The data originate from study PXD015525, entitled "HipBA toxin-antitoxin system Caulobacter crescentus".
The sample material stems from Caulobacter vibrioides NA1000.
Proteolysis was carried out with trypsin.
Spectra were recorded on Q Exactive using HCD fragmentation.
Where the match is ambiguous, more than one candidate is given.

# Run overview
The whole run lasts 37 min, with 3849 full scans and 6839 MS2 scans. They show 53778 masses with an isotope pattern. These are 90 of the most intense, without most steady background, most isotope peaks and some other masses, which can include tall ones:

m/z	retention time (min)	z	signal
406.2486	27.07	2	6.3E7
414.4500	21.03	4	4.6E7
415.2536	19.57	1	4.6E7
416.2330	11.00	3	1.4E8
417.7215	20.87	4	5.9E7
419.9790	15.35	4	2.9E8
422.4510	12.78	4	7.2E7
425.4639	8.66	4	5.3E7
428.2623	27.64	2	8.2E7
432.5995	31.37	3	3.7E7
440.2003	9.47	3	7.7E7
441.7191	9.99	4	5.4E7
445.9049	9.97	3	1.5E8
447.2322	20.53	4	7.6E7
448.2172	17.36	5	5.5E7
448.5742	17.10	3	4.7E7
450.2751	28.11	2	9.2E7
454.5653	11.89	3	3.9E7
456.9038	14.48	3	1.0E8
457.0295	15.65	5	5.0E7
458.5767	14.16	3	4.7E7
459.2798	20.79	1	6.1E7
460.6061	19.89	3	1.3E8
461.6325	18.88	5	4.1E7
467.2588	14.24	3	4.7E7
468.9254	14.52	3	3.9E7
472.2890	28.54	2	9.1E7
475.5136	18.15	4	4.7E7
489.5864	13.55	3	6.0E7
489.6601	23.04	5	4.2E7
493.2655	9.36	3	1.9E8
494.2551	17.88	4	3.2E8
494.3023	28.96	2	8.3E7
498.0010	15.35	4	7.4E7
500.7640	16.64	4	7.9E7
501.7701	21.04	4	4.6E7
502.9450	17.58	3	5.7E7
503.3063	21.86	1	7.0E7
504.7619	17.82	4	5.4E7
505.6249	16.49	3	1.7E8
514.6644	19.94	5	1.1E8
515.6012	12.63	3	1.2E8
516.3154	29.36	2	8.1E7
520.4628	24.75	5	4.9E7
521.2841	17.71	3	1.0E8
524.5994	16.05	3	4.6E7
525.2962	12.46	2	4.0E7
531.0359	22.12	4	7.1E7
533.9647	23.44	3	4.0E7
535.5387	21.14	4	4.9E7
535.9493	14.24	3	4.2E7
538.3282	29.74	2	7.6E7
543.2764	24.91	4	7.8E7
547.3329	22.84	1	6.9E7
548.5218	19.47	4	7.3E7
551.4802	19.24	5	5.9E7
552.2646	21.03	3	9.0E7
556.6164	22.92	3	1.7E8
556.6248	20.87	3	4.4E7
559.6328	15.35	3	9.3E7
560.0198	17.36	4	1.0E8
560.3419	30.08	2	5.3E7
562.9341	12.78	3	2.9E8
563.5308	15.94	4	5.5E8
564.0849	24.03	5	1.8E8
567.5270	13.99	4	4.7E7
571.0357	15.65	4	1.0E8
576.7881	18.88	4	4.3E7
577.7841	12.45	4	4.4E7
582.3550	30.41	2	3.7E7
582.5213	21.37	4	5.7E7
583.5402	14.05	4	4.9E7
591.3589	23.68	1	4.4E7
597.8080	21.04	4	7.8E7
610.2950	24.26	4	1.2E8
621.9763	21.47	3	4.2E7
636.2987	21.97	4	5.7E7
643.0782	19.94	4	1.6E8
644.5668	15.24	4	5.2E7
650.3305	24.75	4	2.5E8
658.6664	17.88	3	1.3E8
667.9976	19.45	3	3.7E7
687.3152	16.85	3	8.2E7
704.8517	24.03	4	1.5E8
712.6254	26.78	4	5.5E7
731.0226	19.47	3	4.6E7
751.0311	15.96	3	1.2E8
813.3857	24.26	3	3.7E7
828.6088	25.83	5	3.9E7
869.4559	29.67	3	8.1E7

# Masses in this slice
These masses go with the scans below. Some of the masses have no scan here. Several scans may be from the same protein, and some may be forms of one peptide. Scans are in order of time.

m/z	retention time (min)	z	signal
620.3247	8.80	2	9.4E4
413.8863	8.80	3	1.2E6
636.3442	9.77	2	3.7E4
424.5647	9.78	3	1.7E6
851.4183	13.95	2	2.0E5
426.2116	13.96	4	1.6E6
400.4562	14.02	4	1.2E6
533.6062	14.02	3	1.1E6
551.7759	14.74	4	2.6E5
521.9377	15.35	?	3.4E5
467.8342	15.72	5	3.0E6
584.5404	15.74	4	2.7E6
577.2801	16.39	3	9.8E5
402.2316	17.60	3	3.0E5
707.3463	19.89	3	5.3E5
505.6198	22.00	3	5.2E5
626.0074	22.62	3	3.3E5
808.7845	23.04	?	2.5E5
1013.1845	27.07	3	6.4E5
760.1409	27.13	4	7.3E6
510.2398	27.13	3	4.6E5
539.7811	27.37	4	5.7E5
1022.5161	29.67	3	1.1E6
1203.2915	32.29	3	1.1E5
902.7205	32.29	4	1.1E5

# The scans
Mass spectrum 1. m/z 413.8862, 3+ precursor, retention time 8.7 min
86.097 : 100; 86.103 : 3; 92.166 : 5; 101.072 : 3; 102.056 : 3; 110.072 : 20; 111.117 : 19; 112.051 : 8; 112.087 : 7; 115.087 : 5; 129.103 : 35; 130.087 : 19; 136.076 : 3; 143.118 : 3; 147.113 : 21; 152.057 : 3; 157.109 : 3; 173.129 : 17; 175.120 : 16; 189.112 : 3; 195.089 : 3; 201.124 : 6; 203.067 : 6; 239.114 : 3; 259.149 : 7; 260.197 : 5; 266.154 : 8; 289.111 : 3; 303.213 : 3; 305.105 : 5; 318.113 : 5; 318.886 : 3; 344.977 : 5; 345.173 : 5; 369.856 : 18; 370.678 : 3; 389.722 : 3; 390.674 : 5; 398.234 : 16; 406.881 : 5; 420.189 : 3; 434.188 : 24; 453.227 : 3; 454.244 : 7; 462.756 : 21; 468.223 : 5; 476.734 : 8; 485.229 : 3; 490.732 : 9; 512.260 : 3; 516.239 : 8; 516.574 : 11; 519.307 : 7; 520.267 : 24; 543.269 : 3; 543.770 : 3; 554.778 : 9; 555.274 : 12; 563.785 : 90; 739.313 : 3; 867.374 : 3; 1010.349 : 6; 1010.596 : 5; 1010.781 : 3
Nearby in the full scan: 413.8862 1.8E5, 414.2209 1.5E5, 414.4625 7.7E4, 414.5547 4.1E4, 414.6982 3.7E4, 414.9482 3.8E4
Labelled peaks:
147.113	y(1) +K
260.197	y(2) +L
398.234	y(6)^2
462.756	y(7)^2 +E
520.267	y(8)^2 +D
563.785	y(9)^2 +S
201.124	b(2) +LS
490.732	b(8)^2
129.103	y(1)-H2O
130.087	y(1)-NH3
389.722	y(6)-NH3^2
454.244	y(7)-NH3^2
554.778	y(9)-H2O^2
555.274	y(9)-NH3^2
173.129	a(2)
203.067	int. SD
86.097	Imm-L/I
101.072	Imm-Q
102.056	Imm-E
110.072	Imm-H
112.087	Imm-R-NH3
Proposed peptide: LSDEHRNQLK
Match probability: 0.99

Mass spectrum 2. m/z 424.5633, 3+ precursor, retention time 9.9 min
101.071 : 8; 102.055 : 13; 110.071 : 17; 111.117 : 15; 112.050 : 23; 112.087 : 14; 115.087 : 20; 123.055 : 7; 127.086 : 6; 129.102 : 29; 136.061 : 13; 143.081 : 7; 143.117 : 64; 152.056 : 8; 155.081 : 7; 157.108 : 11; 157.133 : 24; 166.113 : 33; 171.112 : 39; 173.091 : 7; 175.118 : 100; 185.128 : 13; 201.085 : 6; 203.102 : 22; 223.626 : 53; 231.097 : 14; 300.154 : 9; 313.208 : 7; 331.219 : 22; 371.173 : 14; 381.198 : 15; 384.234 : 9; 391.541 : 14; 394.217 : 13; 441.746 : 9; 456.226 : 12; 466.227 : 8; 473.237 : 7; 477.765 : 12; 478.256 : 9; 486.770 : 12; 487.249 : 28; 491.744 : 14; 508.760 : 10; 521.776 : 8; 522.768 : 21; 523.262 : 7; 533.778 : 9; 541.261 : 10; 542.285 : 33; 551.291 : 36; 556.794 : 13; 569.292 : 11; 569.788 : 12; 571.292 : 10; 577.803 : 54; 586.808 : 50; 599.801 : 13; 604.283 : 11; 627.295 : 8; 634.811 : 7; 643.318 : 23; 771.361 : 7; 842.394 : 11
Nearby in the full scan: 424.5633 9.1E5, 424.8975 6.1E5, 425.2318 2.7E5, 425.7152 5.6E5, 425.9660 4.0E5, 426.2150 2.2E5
Labelled peaks:
175.118	y(1) +R
331.219	y(2) +R
166.113	y(2)^2
223.626	y(3)^2 +D
486.770	y(8)^2
551.291	y(9)^2 +E
586.808	y(10)^2 +A
391.541	y(10)^3
171.112	b(2) +VA
300.154	b(3) +E
157.108	y(1)-H2O
313.208	y(2)-H2O
477.765	y(8)-H2O^2
478.256	y(8)-NH3^2
542.285	y(9)-H2O^2
577.803	y(10)-H2O^2
143.117	a(2)
173.091	int. AE-CO
201.085	int. AE
102.055	Imm-E
112.087	Imm-R-NH3
Proposed peptide: VAEVARAEDRR
Match probability: 0.90

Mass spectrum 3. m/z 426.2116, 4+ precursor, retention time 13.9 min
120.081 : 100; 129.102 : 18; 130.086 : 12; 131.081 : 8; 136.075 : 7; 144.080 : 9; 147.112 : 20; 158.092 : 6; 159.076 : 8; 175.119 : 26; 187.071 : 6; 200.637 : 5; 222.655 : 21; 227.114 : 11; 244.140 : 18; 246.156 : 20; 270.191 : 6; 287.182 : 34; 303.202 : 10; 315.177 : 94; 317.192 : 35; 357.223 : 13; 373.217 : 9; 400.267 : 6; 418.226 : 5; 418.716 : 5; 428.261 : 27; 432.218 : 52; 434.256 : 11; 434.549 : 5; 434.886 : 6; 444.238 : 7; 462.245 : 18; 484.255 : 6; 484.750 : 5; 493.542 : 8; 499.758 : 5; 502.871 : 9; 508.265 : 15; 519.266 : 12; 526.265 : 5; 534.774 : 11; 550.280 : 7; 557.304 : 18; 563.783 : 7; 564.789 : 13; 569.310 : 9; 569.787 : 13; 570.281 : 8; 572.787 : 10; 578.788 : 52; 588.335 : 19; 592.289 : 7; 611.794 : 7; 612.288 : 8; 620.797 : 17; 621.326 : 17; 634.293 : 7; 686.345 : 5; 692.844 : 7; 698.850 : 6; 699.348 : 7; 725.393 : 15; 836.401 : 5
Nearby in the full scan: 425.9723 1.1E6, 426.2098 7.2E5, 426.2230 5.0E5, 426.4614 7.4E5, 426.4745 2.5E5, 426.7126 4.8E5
Labelled peaks:
147.112	y(1) +K
303.202	y(3) +GV
588.335	y(6) +GVE
725.393	y(7) +H
484.255	y(9)^2 +NQ
534.774	y(10)^2 +T
592.289	y(11)^2 +D
620.797	y(12)^2 +G
244.140	b(2) +RS
315.177	b(3) +A
158.092	b(3)^2
462.245	b(4) +F
519.266	b(5) +G
634.293	b(6) +D
129.102	y(1)-H2O
130.086	y(1)-NH3
418.226	y(8)-H2O^2
418.716	y(8)-NH3^2
526.265	y(10)-NH3^2
611.794	y(12)-H2O^2
612.288	y(12)-NH3^2
227.114	b(2)-NH3
444.238	b(4)-H2O
287.182	a(3)
131.081	int. SA-CO
159.076	int. SA
187.071	int. EG
120.081	Imm-F
Proposed peptide: RSAFGDTNQHGVEGVK
Match probability: 0.99

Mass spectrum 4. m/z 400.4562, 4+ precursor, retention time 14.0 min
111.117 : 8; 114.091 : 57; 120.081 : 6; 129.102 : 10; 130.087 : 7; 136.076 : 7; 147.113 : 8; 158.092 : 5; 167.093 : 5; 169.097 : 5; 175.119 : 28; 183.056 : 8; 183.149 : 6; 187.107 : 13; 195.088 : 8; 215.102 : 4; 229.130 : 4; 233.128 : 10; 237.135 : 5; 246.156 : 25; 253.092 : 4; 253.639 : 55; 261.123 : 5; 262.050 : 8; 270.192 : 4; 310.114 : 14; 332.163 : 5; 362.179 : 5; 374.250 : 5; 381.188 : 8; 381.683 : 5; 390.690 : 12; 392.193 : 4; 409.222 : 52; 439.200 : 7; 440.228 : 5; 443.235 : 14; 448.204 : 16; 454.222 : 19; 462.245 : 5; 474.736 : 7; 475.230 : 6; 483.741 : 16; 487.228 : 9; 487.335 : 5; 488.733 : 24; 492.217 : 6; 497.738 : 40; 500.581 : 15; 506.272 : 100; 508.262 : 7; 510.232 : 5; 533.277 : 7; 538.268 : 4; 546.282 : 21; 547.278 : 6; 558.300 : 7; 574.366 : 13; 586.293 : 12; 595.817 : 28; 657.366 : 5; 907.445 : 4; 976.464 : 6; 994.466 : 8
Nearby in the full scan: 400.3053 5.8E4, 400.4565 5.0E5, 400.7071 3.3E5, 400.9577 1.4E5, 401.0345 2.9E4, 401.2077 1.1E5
Labelled peaks:
175.119	y(1) +R
246.156	y(2) +A
409.222	y(3) +Y
506.272	y(4) +P
253.639	y(4)^2
546.282	y(10)^2
595.817	y(11)^2 +V
443.235	y(12)^3 +H
462.245	y(13)^3 +G
500.581	y(14)^3 +D
215.102	b(2) +VD
907.445	b(9)
454.222	b(9)^2
994.466	b(10) +S
497.738	b(10)^2
332.163	b(10)^3
547.278	b(11)^2 +V
158.092	y(1)-NH3
229.130	y(2)-NH3
392.193	y(3)-NH3
381.188	b(8)-NH3^2
976.464	b(10)-H2O
488.733	b(10)-H2O^2
538.268	b(11)-H2O^2
187.107	a(2)
167.093	int. GH-CO
195.088	int. GH
233.128	int. PY-CO
237.135	int. HV
261.123	int. PY
310.114	int. DGH
136.076	Imm-Y
Proposed peptide: VDGHVGRGESVPYAR
Match probability: 0.99

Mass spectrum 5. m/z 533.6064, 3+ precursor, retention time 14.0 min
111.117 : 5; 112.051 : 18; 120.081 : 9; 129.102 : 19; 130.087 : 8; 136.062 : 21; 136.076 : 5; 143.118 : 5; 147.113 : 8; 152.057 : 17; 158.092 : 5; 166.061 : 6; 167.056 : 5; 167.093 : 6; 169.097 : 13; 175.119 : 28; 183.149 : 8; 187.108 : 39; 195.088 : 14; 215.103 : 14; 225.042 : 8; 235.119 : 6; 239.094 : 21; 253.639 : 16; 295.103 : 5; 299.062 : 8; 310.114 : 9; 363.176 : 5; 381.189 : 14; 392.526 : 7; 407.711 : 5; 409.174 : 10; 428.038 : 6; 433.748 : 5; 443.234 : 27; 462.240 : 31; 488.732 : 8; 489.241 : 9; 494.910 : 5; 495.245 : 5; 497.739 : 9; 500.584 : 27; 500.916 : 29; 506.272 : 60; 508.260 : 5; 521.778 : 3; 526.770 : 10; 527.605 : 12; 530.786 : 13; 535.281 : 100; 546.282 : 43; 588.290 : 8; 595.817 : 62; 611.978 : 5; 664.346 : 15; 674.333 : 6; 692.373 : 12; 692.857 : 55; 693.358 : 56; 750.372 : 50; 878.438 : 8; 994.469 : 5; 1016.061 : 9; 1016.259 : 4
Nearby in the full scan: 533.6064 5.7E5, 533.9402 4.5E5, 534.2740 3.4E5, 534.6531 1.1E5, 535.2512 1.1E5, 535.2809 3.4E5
The same neutral mass as scan 4, at another charge and at about the same time. Recurring here: that scan's y(1), y(4), y(4)^2, y(10)^2, y(11)^2, y(12)^3, y(13)^3 and y(14)^3.
Labelled peaks:
175.119	y(1) +R
506.272	y(4) +PYA
253.639	y(4)^2
692.373	y(6) +SV
878.438	y(8) +GE
546.282	y(10)^2 +GR
595.817	y(11)^2 +V
664.346	y(12)^2 +H
443.234	y(12)^3
692.857	y(13)^2 +G
462.240	y(13)^3
750.372	y(14)^2 +D
500.584	y(14)^3
215.103	b(2) +VD
994.469	b(10)
497.739	b(10)^2
158.092	y(1)-NH3
489.241	y(4)-NH3
381.189	b(8)-NH3^2
488.732	b(10)-H2O^2
187.108	a(2)
527.605	parent-H2O^3
167.093	int. GH-CO
195.088	int. GH
310.114	int. DGH
136.076	Imm-Y
500.916	y(14)^3 M+1
693.358	y(13)^2 M+1
Proposed peptide: VDGHVGRGESVPYAR
Match probability: 0.99

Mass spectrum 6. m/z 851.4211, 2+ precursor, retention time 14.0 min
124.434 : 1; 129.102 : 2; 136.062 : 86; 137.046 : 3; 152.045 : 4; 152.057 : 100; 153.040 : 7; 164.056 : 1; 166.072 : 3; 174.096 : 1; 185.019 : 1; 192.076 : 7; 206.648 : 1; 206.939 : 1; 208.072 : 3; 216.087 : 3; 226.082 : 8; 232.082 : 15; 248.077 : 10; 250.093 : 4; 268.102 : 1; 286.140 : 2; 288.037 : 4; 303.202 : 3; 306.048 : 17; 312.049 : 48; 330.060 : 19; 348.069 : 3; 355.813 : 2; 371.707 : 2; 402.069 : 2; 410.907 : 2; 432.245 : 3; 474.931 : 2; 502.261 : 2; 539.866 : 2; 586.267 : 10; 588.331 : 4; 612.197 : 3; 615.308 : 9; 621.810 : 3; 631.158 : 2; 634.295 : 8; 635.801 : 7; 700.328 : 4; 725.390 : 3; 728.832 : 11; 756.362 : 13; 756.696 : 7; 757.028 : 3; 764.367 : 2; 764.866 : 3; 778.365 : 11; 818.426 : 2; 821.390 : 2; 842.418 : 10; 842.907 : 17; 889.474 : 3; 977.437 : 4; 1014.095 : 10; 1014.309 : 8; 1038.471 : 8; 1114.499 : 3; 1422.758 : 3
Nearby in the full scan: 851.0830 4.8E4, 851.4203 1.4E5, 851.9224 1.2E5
Same neutral mass as scan 3, at another charge and at about the same time. The peaks in common include that scan's b(6), y(3), y(6) and y(7).
Labelled peaks:
303.202	y(3) +GVK
432.245	y(4) +E
588.331	y(6) +GV
725.390	y(7) +H
634.295	b(6)
977.437	b(9) +TNQ
1114.499	b(10) +H
586.267	b(11)^2 +G
635.801	b(12)^2 +V
700.328	b(13)^2 +E
728.832	b(14)^2 +G
778.365	b(15)^2 +V
129.102	y(1)-H2O
764.367	y(15)-H2O^2
764.866	y(15)-NH3^2
842.418	parent-H2O^2
842.907	parent-NH3^2
Proposed peptide: RSAFGDTNQHGVEGVK
Match probability: 0.99

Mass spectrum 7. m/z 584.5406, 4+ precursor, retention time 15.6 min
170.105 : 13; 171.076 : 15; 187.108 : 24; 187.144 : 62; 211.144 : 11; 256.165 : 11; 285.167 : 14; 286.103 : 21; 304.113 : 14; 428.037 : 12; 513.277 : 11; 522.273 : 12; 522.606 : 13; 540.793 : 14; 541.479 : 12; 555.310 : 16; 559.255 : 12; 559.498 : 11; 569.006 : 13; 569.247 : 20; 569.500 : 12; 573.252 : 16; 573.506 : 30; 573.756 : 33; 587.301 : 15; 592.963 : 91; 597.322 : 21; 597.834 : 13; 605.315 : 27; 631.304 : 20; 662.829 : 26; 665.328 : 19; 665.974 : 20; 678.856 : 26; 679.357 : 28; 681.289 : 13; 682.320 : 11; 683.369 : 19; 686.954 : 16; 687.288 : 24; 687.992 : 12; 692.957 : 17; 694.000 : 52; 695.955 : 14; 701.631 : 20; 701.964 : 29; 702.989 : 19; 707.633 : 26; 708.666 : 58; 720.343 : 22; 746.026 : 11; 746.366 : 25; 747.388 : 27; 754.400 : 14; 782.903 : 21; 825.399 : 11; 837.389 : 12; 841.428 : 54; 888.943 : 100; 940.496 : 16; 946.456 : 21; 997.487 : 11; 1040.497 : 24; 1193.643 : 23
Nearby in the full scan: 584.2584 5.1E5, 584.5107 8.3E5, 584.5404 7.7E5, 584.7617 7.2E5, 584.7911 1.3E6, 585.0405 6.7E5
Labelled peaks:
754.400	y(6)
841.428	y(7) +S
940.496	y(8) +V
1193.643	y(11) +GPV
597.322	y(11)^2
678.856	y(12)^2 +Y
747.388	y(13)^2 +H
782.903	y(14)^2 +A
522.273	y(14)^3
888.943	y(16)^2 +PD
592.963	y(16)^3
946.456	y(17)^2 +D
631.304	y(17)^3
1040.497	y(19)^2 +ST
694.000	y(19)^3
746.026	y(21)^3 +GV
256.165	b(3) +VGV
286.103	int. STD-H2O
304.113	int. STD
522.606	y(14)^3 M+1
679.357	y(12)^2 M+1
746.366	y(21)^3 M+1
Proposed peptide: VGVSTDPDAHYGPVVSAQHRDK
Match probability: 0.99

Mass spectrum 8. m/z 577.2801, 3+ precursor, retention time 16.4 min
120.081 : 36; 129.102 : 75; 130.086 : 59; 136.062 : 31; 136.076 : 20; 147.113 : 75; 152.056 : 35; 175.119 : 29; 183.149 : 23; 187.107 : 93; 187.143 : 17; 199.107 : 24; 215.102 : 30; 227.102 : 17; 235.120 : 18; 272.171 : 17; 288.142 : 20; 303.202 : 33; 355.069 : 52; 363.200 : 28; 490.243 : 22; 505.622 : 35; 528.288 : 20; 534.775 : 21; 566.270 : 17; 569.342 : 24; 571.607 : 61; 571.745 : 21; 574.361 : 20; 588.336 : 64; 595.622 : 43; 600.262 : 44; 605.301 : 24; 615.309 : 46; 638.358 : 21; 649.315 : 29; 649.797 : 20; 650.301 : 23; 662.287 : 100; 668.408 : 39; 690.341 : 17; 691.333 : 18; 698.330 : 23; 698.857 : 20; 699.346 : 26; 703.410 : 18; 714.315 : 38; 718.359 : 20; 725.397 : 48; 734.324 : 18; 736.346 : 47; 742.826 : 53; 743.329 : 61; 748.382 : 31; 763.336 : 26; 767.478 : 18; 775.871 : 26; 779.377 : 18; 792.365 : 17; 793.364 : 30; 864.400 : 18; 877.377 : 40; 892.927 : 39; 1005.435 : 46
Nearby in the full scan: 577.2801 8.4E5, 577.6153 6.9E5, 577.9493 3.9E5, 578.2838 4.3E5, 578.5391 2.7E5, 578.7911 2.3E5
Compared with scan 6, this peptide measures about 27.99 Da heavier. Recurring here: that scan's y(3), y(6) and y(7). Moved by the same mass, divided by the ion's charge: scan 6's b(6) to 662.287, b(9) to 1005.435, b(11)^2 to 600.262, b(12)^2 to 649.797, b(13)^2 to 714.315.
Labelled peaks:
147.113	y(1) +K
303.202	y(3) +GV
588.336	y(6) +GVE
725.397	y(7) +H
363.200	y(7)^2
534.775	y(10)^2 +TNQ
490.243	b(4)
662.287	b(6) +GD
763.336	b(7) +T
877.377	b(8) +N
1005.435	b(9) +Q
571.745	b(10)^2 +H
600.262	b(11)^2 +G
649.797	b(12)^2 +V
714.315	b(13)^2 +E
742.826	b(14)^2 +G
792.365	b(15)^2 +V
129.102	y(1)-H2O
130.086	y(1)-NH3
734.324	b(14)-NH3^2
571.607	parent-NH3^3
120.081	Imm-F
650.301	b(12)^2 M+1
743.329	b(14)^2 M+1
Proposed peptide: (fo)-RSAFGDTNQHGVEGVK
Match probability: 0.55
Close rivals: RS(fo)AFGDTNQHGVEGVK (prob. 0.10)

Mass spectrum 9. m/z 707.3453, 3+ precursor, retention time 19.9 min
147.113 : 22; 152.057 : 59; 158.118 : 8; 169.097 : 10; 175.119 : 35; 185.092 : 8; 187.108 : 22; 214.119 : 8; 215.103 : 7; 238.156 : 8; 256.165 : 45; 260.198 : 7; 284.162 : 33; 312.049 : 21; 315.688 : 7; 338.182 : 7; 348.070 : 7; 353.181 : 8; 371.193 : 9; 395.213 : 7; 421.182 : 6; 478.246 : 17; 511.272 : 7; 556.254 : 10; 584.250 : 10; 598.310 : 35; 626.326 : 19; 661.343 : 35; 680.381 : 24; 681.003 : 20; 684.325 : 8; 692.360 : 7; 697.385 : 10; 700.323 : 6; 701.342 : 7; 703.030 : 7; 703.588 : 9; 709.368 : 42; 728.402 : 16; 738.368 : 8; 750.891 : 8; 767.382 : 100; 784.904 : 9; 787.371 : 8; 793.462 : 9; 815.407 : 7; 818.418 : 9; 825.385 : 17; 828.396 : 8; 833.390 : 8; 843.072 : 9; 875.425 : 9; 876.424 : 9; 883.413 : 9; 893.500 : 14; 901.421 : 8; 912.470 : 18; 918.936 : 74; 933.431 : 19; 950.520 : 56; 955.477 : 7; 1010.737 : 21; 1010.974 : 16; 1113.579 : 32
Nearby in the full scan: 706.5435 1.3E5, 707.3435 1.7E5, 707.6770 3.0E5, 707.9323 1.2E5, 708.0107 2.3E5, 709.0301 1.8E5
Labelled peaks:
175.119	y(1) +R
511.272	y(4) +AQH
598.310	y(5) +S
697.385	y(6) +V
893.500	y(8) +PV
950.520	y(9) +G
1113.579	y(10) +Y
661.343	y(12)^2 +AH
767.382	y(14)^2 +PD
875.425	y(16)^2 +TD
918.936	y(17)^2 +S
185.092	b(2) +(fo)-VG
284.162	b(3) +V
371.193	b(4) +S
684.325	b(7) +TDP
353.181	b(4)-H2O
256.165	a(3)
701.342	parent-H2O^3
169.097	int. VS-H2O
187.108	int. VS
421.182	int. PDAH
584.250	int. PDAHY
Proposed peptide: (fo)-VGVSTDPDAHYGPVVSAQHR
Match probability: 0.70

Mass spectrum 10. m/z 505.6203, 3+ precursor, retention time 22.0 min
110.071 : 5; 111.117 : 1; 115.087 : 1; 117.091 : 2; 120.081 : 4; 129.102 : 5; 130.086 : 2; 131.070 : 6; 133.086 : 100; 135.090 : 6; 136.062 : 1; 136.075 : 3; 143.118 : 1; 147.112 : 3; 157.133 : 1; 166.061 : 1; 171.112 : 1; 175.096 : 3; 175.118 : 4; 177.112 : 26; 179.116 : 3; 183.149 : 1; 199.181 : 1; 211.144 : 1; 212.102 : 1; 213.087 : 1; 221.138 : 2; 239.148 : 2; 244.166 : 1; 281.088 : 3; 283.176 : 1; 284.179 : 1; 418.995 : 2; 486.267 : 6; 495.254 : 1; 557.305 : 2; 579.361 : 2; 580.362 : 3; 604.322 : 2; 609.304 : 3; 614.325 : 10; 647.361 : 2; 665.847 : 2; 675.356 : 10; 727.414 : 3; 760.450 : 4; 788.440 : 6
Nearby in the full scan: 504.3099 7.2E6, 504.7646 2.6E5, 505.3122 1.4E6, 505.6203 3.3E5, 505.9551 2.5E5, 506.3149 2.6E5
Labelled peaks:
147.112	y(1) +K
486.267	y(5)
557.305	y(6) +A
614.325	y(7) +G
727.414	y(8) +I
604.322	b(6)
675.356	b(7) +A
788.440	b(8) +I
129.102	y(1)-H2O
130.086	y(1)-NH3
647.361	b(14)-H2O^2
760.450	a(8)
120.081	Imm-F
Proposed peptide: TRAGFAAIIGAPNAGK
Match probability: 0.90

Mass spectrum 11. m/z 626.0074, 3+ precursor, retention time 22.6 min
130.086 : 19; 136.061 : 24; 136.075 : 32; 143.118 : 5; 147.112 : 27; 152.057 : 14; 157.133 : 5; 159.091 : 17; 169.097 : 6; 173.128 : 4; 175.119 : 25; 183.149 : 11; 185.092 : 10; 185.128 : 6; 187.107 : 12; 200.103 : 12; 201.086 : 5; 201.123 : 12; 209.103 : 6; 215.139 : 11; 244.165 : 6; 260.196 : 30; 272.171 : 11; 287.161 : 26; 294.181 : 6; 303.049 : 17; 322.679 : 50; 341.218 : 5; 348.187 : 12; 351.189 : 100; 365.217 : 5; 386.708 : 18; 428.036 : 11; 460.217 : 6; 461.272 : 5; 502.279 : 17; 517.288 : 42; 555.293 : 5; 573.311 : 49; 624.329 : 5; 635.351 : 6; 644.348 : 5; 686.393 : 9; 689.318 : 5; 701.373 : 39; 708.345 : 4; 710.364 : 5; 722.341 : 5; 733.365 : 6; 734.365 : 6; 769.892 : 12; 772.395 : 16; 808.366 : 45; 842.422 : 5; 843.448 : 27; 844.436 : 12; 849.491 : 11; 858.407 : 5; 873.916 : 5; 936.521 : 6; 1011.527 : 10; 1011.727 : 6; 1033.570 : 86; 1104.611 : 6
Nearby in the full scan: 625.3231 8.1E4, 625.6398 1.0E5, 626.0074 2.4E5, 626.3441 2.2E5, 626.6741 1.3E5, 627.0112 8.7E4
Labelled peaks:
147.112	y(1) +K
348.187	y(3) +SN
461.272	y(4) +I
849.491	y(7) +FQL
936.521	y(8) +S
1033.570	y(9) +P
517.288	y(9)^2
1104.611	y(10) +A
209.103	b(2) +HA
502.279	b(5) +PPV
573.311	b(6) +A
287.161	b(6)^2
644.348	b(7) +A
322.679	b(7)^2
701.373	b(8) +G
351.189	b(8)^2
386.708	b(9)^2 +A
843.448	b(10) +A
130.086	y(1)-NH3
169.097	int. AP
173.128	int. IS-CO
185.092	int. PS
200.103	int. AAG
201.123	int. IS
294.181	int. PPV
365.217	int. APPV
460.217	int. PSFQ
Proposed peptide: HAPPVAAGAAPSFQLISNK
Match probability: 0.99

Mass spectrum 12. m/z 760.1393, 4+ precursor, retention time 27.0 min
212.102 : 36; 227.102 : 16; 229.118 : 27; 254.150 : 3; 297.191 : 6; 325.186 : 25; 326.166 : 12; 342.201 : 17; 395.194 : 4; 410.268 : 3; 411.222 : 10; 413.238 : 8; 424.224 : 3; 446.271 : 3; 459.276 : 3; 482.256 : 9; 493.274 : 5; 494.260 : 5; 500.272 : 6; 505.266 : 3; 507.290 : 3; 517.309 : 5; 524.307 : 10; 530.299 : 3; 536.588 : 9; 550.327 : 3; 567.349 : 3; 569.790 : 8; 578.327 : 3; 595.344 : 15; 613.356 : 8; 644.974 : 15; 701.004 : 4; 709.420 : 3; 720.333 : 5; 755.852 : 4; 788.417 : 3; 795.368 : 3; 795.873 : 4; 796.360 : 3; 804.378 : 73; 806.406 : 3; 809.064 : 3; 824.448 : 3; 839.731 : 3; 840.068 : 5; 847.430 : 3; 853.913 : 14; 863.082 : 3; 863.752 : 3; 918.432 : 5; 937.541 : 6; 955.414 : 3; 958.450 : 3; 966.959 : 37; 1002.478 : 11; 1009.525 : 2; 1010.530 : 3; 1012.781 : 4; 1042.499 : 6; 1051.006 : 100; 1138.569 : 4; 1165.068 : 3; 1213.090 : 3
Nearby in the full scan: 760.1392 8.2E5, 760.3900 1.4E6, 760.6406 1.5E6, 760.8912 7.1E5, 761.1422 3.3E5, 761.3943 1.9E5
Labelled peaks:
459.276	y(3) +QRR
1009.525	y(8)
505.266	y(8)^2
1138.569	y(9) +E
569.790	y(9)^2
720.333	y(12)^2 +GED
755.852	y(13)^2 +A
804.378	y(14)^2 +P
536.588	y(14)^3
853.913	y(15)^2 +V
918.432	y(16)^2 +E
966.959	y(17)^2 +P
644.974	y(17)^3
1002.478	y(18)^2 +A
1051.006	y(19)^2 +P
701.004	y(19)^3
1213.090	y(22)^2 +PNI
809.064	y(22)^3
229.118	b(2) +DL
342.201	b(3) +L
413.238	b(4) +A
500.272	b(5) +S
613.356	b(6) +L
824.448	b(8) +PN
937.541	b(9) +I
795.368	y(14)-H2O^2
958.450	y(17)-NH3^2
1042.499	y(19)-NH3^2
482.256	b(5)-H2O
595.344	b(6)-H2O
212.102	int. PN
227.102	int. PE
325.186	int. LPN
395.194	int. PAPE
493.274	int. PNIPA
494.260	int. PAPEV
795.873	y(14)-H2O^2 M+1
1010.530	y(8) M+1
Proposed peptide: DLLASLPNIPAPEVPAGEDEHGNLEQRR
Match probability: 0.99

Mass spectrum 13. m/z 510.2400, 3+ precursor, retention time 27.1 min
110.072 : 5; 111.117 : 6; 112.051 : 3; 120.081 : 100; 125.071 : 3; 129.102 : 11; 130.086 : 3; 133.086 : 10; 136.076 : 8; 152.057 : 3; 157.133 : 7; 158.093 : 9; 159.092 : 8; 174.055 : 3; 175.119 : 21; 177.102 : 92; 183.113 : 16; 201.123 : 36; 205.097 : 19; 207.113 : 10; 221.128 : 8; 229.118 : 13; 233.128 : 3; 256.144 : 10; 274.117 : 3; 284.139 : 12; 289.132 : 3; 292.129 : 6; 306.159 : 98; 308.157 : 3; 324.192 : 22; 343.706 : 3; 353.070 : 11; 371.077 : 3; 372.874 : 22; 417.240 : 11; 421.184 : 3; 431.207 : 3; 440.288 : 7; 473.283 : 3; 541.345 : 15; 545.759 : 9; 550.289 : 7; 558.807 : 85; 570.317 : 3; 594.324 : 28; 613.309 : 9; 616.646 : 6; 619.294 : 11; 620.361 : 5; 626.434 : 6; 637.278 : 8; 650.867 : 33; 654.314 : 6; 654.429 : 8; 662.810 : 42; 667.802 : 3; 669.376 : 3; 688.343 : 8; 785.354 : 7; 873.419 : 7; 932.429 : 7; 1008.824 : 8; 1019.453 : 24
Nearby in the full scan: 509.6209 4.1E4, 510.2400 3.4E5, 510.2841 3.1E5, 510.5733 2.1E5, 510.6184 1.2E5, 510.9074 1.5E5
Labelled peaks:
175.119	y(1) +R
306.159	y(2) +M
421.184	y(3) +D
688.343	y(6) +GPL
545.759	y(9)^2 +MRD
619.294	y(10)^2 +F
662.810	y(11)^2 +S
205.097	b(2) +GF
292.129	b(3) +S
158.093	y(1)-NH3
289.132	y(2)-NH3
613.309	y(5)-H2O
785.354	y(7)-H2O
274.117	b(3)-H2O
177.102	a(2)
201.123	int. LD-CO
229.118	int. LD
120.081	Imm-F
Proposed peptide: GFSFMRDGPLDMR
Match probability: 0.99

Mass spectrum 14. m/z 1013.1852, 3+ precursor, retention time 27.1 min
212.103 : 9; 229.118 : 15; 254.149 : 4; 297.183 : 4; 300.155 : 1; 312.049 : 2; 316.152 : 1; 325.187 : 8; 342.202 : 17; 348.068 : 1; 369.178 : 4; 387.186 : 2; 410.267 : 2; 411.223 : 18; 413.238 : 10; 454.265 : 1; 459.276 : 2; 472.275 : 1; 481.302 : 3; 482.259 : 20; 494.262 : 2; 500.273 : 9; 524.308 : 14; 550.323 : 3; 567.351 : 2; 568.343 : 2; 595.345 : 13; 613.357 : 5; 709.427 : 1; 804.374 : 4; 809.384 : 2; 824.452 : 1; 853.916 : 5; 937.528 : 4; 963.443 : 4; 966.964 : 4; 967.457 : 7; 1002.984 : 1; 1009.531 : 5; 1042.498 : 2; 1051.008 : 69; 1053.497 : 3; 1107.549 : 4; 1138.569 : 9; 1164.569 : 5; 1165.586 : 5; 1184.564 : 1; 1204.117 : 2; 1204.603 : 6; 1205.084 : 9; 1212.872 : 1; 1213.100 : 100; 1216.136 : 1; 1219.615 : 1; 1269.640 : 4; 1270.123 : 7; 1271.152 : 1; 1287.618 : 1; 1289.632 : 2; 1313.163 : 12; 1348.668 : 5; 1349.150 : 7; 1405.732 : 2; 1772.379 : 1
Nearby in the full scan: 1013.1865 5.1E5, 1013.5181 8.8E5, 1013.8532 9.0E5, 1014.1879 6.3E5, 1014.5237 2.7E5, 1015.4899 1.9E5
Same neutral mass as scan 12, in a different charge state and at about the same time. Shared peaks include scan 12's y(3), y(8), y(9), y(14)^2, y(15)^2, y(17)^2, y(19)^2 and y(22)^2.
Labelled peaks:
459.276	y(3) +QRR
1009.531	y(8)
1138.569	y(9) +E
804.374	y(14)^2
853.916	y(15)^2 +V
966.964	y(17)^2 +PE
1051.008	y(19)^2 +PA
1107.549	y(20)^2 +I
1164.569	y(21)^2 +N
1213.100	y(22)^2 +P
1269.640	y(23)^2 +L
1313.163	y(24)^2 +S
1348.668	y(25)^2 +A
229.118	b(2) +DL
342.202	b(3) +L
413.238	b(4) +A
500.273	b(5) +S
613.357	b(6) +L
824.452	b(8) +PN
937.528	b(9) +I
1042.498	y(19)-NH3^2
482.259	b(5)-H2O
595.345	b(6)-H2O
472.275	a(5)
212.103	int. PN
325.187	int. LPN
494.262	int. PAPEV
Proposed peptide: DLLASLPNIPAPEVPAGEDEHGNLEQRR
Match probability: 0.99

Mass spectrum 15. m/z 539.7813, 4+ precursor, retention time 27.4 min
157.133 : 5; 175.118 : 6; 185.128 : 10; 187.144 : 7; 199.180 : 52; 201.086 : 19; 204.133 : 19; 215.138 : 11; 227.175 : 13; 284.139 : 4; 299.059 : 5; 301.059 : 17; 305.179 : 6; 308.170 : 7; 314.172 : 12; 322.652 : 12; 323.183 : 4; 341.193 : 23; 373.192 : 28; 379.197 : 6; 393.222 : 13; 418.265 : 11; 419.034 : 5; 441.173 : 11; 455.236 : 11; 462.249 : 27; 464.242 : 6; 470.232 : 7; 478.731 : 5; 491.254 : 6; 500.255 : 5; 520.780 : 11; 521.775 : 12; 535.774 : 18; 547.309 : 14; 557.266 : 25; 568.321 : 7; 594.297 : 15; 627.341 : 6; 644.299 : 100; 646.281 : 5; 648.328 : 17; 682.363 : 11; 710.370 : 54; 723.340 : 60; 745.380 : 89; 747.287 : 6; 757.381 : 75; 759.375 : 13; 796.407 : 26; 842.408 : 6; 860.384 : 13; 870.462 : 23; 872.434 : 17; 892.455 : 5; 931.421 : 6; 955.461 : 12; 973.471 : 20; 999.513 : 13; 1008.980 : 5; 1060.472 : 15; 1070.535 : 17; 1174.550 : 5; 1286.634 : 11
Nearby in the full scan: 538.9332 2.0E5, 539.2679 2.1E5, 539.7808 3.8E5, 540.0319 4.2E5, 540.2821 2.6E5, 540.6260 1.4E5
Labelled peaks:
204.133	y(2) +GK
341.193	y(3) +H
470.232	y(4) +E
557.266	y(5) +S
644.299	y(6) +S
322.652	y(6)^2
757.381	y(7) +L
379.197	y(7)^2
870.462	y(8) +I
999.513	y(9) +E
500.255	y(9)^2
1070.535	y(10) +A
535.774	y(10)^2
227.175	b(2) +LI
627.341	b(5) +ERD
314.172	b(5)^2
872.434	b(7) +MN
973.471	b(8) +T
1286.634	b(11) +LAE
323.183	y(3)-H2O
491.254	y(9)-H2O^2
955.461	b(8)-H2O
478.731	b(8)-NH3^2
199.180	a(2)
157.133	int. LA-CO
185.128	int. LA
187.144	int. TL-CO
201.086	int. AE
215.138	int. TL
441.173	int. SSEH
Proposed peptide: LIERDMNTLAEILSSEHGK
Match probability: 0.99
Probable co-eluting peptide: GHIFLNNIYELTGK [z=3] - y(3) 305.179, b(3) 308.170, y(4) 418.265, b(4) 455.236, y(5) 547.309, b(5) 568.321, b(6) 682.363, y(6) 710.370, b(7) 796.407

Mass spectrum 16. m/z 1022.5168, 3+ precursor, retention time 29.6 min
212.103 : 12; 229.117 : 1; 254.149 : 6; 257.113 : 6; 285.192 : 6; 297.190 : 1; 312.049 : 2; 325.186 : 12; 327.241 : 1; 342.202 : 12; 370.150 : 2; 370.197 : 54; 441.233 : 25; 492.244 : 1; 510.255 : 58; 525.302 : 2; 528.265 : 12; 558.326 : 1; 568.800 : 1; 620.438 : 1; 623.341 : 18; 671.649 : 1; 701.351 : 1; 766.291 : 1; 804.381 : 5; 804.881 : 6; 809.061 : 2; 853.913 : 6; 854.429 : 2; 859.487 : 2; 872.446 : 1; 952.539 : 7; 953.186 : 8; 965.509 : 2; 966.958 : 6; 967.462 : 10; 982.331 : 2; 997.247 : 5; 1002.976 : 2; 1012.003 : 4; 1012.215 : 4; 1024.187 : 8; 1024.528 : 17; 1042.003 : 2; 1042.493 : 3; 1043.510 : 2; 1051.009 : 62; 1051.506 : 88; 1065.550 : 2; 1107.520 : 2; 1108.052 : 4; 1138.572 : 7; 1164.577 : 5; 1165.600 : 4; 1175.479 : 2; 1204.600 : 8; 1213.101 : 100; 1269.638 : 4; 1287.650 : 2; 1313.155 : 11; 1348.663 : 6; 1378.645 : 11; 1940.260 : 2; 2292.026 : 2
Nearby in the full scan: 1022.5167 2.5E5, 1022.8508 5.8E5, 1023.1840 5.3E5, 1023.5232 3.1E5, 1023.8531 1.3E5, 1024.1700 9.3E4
Labelled peaks:
1138.572	y(9)
804.381	y(14)^2
853.913	y(15)^2 +V
966.958	y(17)^2 +PE
1051.009	y(19)^2 +PA
1164.577	y(21)^2 +NI
1213.101	y(22)^2 +P
1269.638	y(23)^2 +L
1313.155	y(24)^2 +S
1348.663	y(25)^2 +A
257.113	b(2) +(fo)-DL
370.197	b(3) +L
441.233	b(4) +A
528.265	b(5) +S
1042.003	y(19)-H2O^2
1042.493	y(19)-NH3^2
510.255	b(5)-H2O
623.341	b(6)-H2O
229.117	a(2)
342.202	a(3)
212.103	int. PN
325.186	int. LPN
804.881	y(14)^2 M+1
967.462	y(17)^2 M+1
1051.506	y(19)^2 M+1
Proposed peptide: (fo)-DLLASLPNIPAPEVPAGEDEHGNLEQRR
Match probability: 0.40

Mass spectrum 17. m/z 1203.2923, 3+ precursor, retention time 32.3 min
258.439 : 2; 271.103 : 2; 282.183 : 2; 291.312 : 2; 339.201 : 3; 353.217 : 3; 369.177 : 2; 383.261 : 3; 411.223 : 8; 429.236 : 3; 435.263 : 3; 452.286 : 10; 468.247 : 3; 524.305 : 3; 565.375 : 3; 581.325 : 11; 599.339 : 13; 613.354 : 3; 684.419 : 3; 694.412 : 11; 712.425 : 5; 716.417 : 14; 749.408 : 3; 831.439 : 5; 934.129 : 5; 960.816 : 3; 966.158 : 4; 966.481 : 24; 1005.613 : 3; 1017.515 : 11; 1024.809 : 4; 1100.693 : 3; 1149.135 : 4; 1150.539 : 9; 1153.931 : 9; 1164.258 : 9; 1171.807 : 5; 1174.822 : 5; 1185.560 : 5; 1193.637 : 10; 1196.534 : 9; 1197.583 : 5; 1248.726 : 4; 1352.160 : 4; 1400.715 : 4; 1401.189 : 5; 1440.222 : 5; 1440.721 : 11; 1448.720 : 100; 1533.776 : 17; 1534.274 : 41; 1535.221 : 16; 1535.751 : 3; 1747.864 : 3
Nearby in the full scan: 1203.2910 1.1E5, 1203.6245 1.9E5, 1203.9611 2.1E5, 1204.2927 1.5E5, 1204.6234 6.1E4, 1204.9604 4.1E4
Labelled peaks:
716.417	y(6)
831.439	y(7) +D
1448.720	y(13)
1533.776	y(31)^2
429.236	b(4)
599.339	b(6) +IG
712.425	b(7) +L
1440.222	y(29)-NH3^2
411.223	b(4)-H2O
524.305	b(5)-H2O
581.325	b(6)-H2O
694.412	b(7)-H2O
1440.721	y(29)-NH3^2 M+1
1534.274	y(31)^2 M+1
Proposed peptide: VLESIGLPPPAAAMLAQSDVGAAQGGLFDDGRQLSR
Match probability: 0.60

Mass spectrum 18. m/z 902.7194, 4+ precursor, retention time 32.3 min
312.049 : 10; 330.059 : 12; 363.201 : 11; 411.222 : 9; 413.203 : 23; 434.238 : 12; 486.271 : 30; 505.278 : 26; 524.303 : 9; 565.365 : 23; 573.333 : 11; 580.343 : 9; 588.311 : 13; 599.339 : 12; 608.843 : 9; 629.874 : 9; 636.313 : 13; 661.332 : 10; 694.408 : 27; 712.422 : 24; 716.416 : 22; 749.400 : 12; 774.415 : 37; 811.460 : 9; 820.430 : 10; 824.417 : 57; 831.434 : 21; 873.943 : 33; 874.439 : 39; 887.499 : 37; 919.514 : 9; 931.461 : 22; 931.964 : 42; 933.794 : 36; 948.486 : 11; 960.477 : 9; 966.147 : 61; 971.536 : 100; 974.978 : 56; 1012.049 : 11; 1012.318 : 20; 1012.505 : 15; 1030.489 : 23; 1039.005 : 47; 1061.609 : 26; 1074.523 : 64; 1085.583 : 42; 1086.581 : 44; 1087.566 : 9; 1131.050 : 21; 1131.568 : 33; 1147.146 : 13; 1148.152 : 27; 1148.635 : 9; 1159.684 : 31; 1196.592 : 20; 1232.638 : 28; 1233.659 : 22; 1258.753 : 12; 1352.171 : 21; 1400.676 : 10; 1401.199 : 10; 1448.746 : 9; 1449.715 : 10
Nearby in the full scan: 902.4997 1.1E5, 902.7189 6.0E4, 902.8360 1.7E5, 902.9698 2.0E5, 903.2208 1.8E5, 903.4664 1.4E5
Labelled peaks:
716.416	y(6)
831.434	y(7) +D
1448.746	y(13)
824.417	y(16)^2 +GAA
873.943	y(17)^2 +V
931.461	y(18)^2 +D
974.978	y(19)^2 +S
1039.005	y(20)^2 +Q
1074.523	y(21)^2 +A
1131.050	y(22)^2 +L
1196.592	y(23)^2 +M
933.794	y(28)^3
966.147	y(29)^3 +P
599.339	b(6)
712.422	b(7) +L
486.271	y(4)-NH3
1030.489	y(20)-NH3^2
411.222	b(4)-H2O
524.303	b(5)-H2O
694.408	b(7)-H2O
363.201	int. PPPA
434.238	int. PPPAA
505.278	int. PPPAAA
874.439	y(17)^2 M+1
931.964	y(18)^2 M+1
Proposed peptide: VLESIGLPPPAAAMLAQSDVGAAQGGLFDDGRQLSR
Match probability: 0.90
Probable co-eluting peptide: TDPVPPRIAIVVSQFNPEVTDGLLK [z=3] - b(4) 413.203, y(9) 971.536, y(10) 1085.583, b(11) 1159.684, b(12) 1258.753

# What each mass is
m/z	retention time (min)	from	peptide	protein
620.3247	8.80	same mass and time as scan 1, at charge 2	LSDEHRNQLK	serS
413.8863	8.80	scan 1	LSDEHRNQLK	serS
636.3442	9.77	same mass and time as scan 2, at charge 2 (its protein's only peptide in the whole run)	VAEVARAEDRR	Acetyltransferase (A0A0H3C869) (rests on one peptide)
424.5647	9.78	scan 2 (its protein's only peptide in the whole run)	VAEVARAEDRR	Acetyltransferase (A0A0H3C869) (rests on one peptide)
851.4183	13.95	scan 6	RSAFGDTNQHGVEGVK	methylmalonate-semialdehyde dehydrogenase (CoA acylating) (A0A0H3CA89)
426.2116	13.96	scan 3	RSAFGDTNQHGVEGVK	methylmalonate-semialdehyde dehydrogenase (CoA acylating) (A0A0H3CA89)
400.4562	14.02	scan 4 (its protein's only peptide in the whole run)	VDGHVGRGESVPYAR	Dipeptide epimerase (A0A0H3CB18) (rests on one peptide)
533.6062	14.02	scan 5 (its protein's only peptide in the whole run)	VDGHVGRGESVPYAR	Dipeptide epimerase (A0A0H3CB18) (rests on one peptide)
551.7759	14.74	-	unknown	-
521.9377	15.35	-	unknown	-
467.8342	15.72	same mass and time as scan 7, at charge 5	VGVSTDPDAHYGPVVSAQHRDK	methylmalonate-semialdehyde dehydrogenase (CoA acylating) (A0A0H3CA89)
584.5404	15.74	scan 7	VGVSTDPDAHYGPVVSAQHRDK	methylmalonate-semialdehyde dehydrogenase (CoA acylating) (A0A0H3CA89)
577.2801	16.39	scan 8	(fo)-RSAFGDTNQHGVEGVK (uncertain)	methylmalonate-semialdehyde dehydrogenase (CoA acylating) (A0A0H3CA89), if the peptide is right
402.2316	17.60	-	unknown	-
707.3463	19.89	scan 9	(fo)-VGVSTDPDAHYGPVVSAQHR (uncertain)	methylmalonate-semialdehyde dehydrogenase (CoA acylating) (A0A0H3CA89), if the peptide is right
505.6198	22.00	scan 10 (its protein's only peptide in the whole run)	TRAGFAAIIGAPNAGK	era (rests on one peptide)
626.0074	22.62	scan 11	HAPPVAAGAAPSFQLISNK	rsmH
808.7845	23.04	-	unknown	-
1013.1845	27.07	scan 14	DLLASLPNIPAPEVPAGEDEHGNLEQRR	serS
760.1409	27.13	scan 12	DLLASLPNIPAPEVPAGEDEHGNLEQRR	serS
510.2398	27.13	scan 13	GFSFMRDGPLDMR	rsmH
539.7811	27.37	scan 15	LIERDMNTLAEILSSEHGK	methylmalonate-semialdehyde dehydrogenase (CoA acylating) (A0A0H3CA89)
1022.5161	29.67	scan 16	(fo)-DLLASLPNIPAPEVPAGEDEHGNLEQRR (only a guess)	serS, if the peptide is right
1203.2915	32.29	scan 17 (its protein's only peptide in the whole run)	VLESIGLPPPAAAMLAQSDVGAAQGGLFDDGRQLSR (uncertain)	Triphenylmethane reductase (TMR)-like protein (A0A0H3CDD8), if the peptide is right (rests on one peptide)
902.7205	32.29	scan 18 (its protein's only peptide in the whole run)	VLESIGLPPPAAAMLAQSDVGAAQGGLFDDGRQLSR	Triphenylmethane reductase (TMR)-like protein (A0A0H3CDD8) (rests on one peptide)

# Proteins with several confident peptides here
- Scans 1, 12 and 14: 2 peptides of Serine--tRNA ligase (serS, B8GX53). These scans cover residues 100-127 and 252-261 of its 482 residues. Scan 16 may belong here too.
- Scans 3, 6, 7 and 15: 3 peptides of methylmalonate-semialdehyde dehydrogenase (CoA acylating) (CCNA_02357, A0A0H3CA89). These scans cover residues 75-93, 311-332 and 455-470 of its 498 residues. Scans 8 and 9 may belong here too.
- Scans 11 and 13: 2 peptides of Ribosomal RNA small subunit methyltransferase H (rsmH, B8H0A2). These scans cover residues 107-119 and 258-276 of its 311 residues.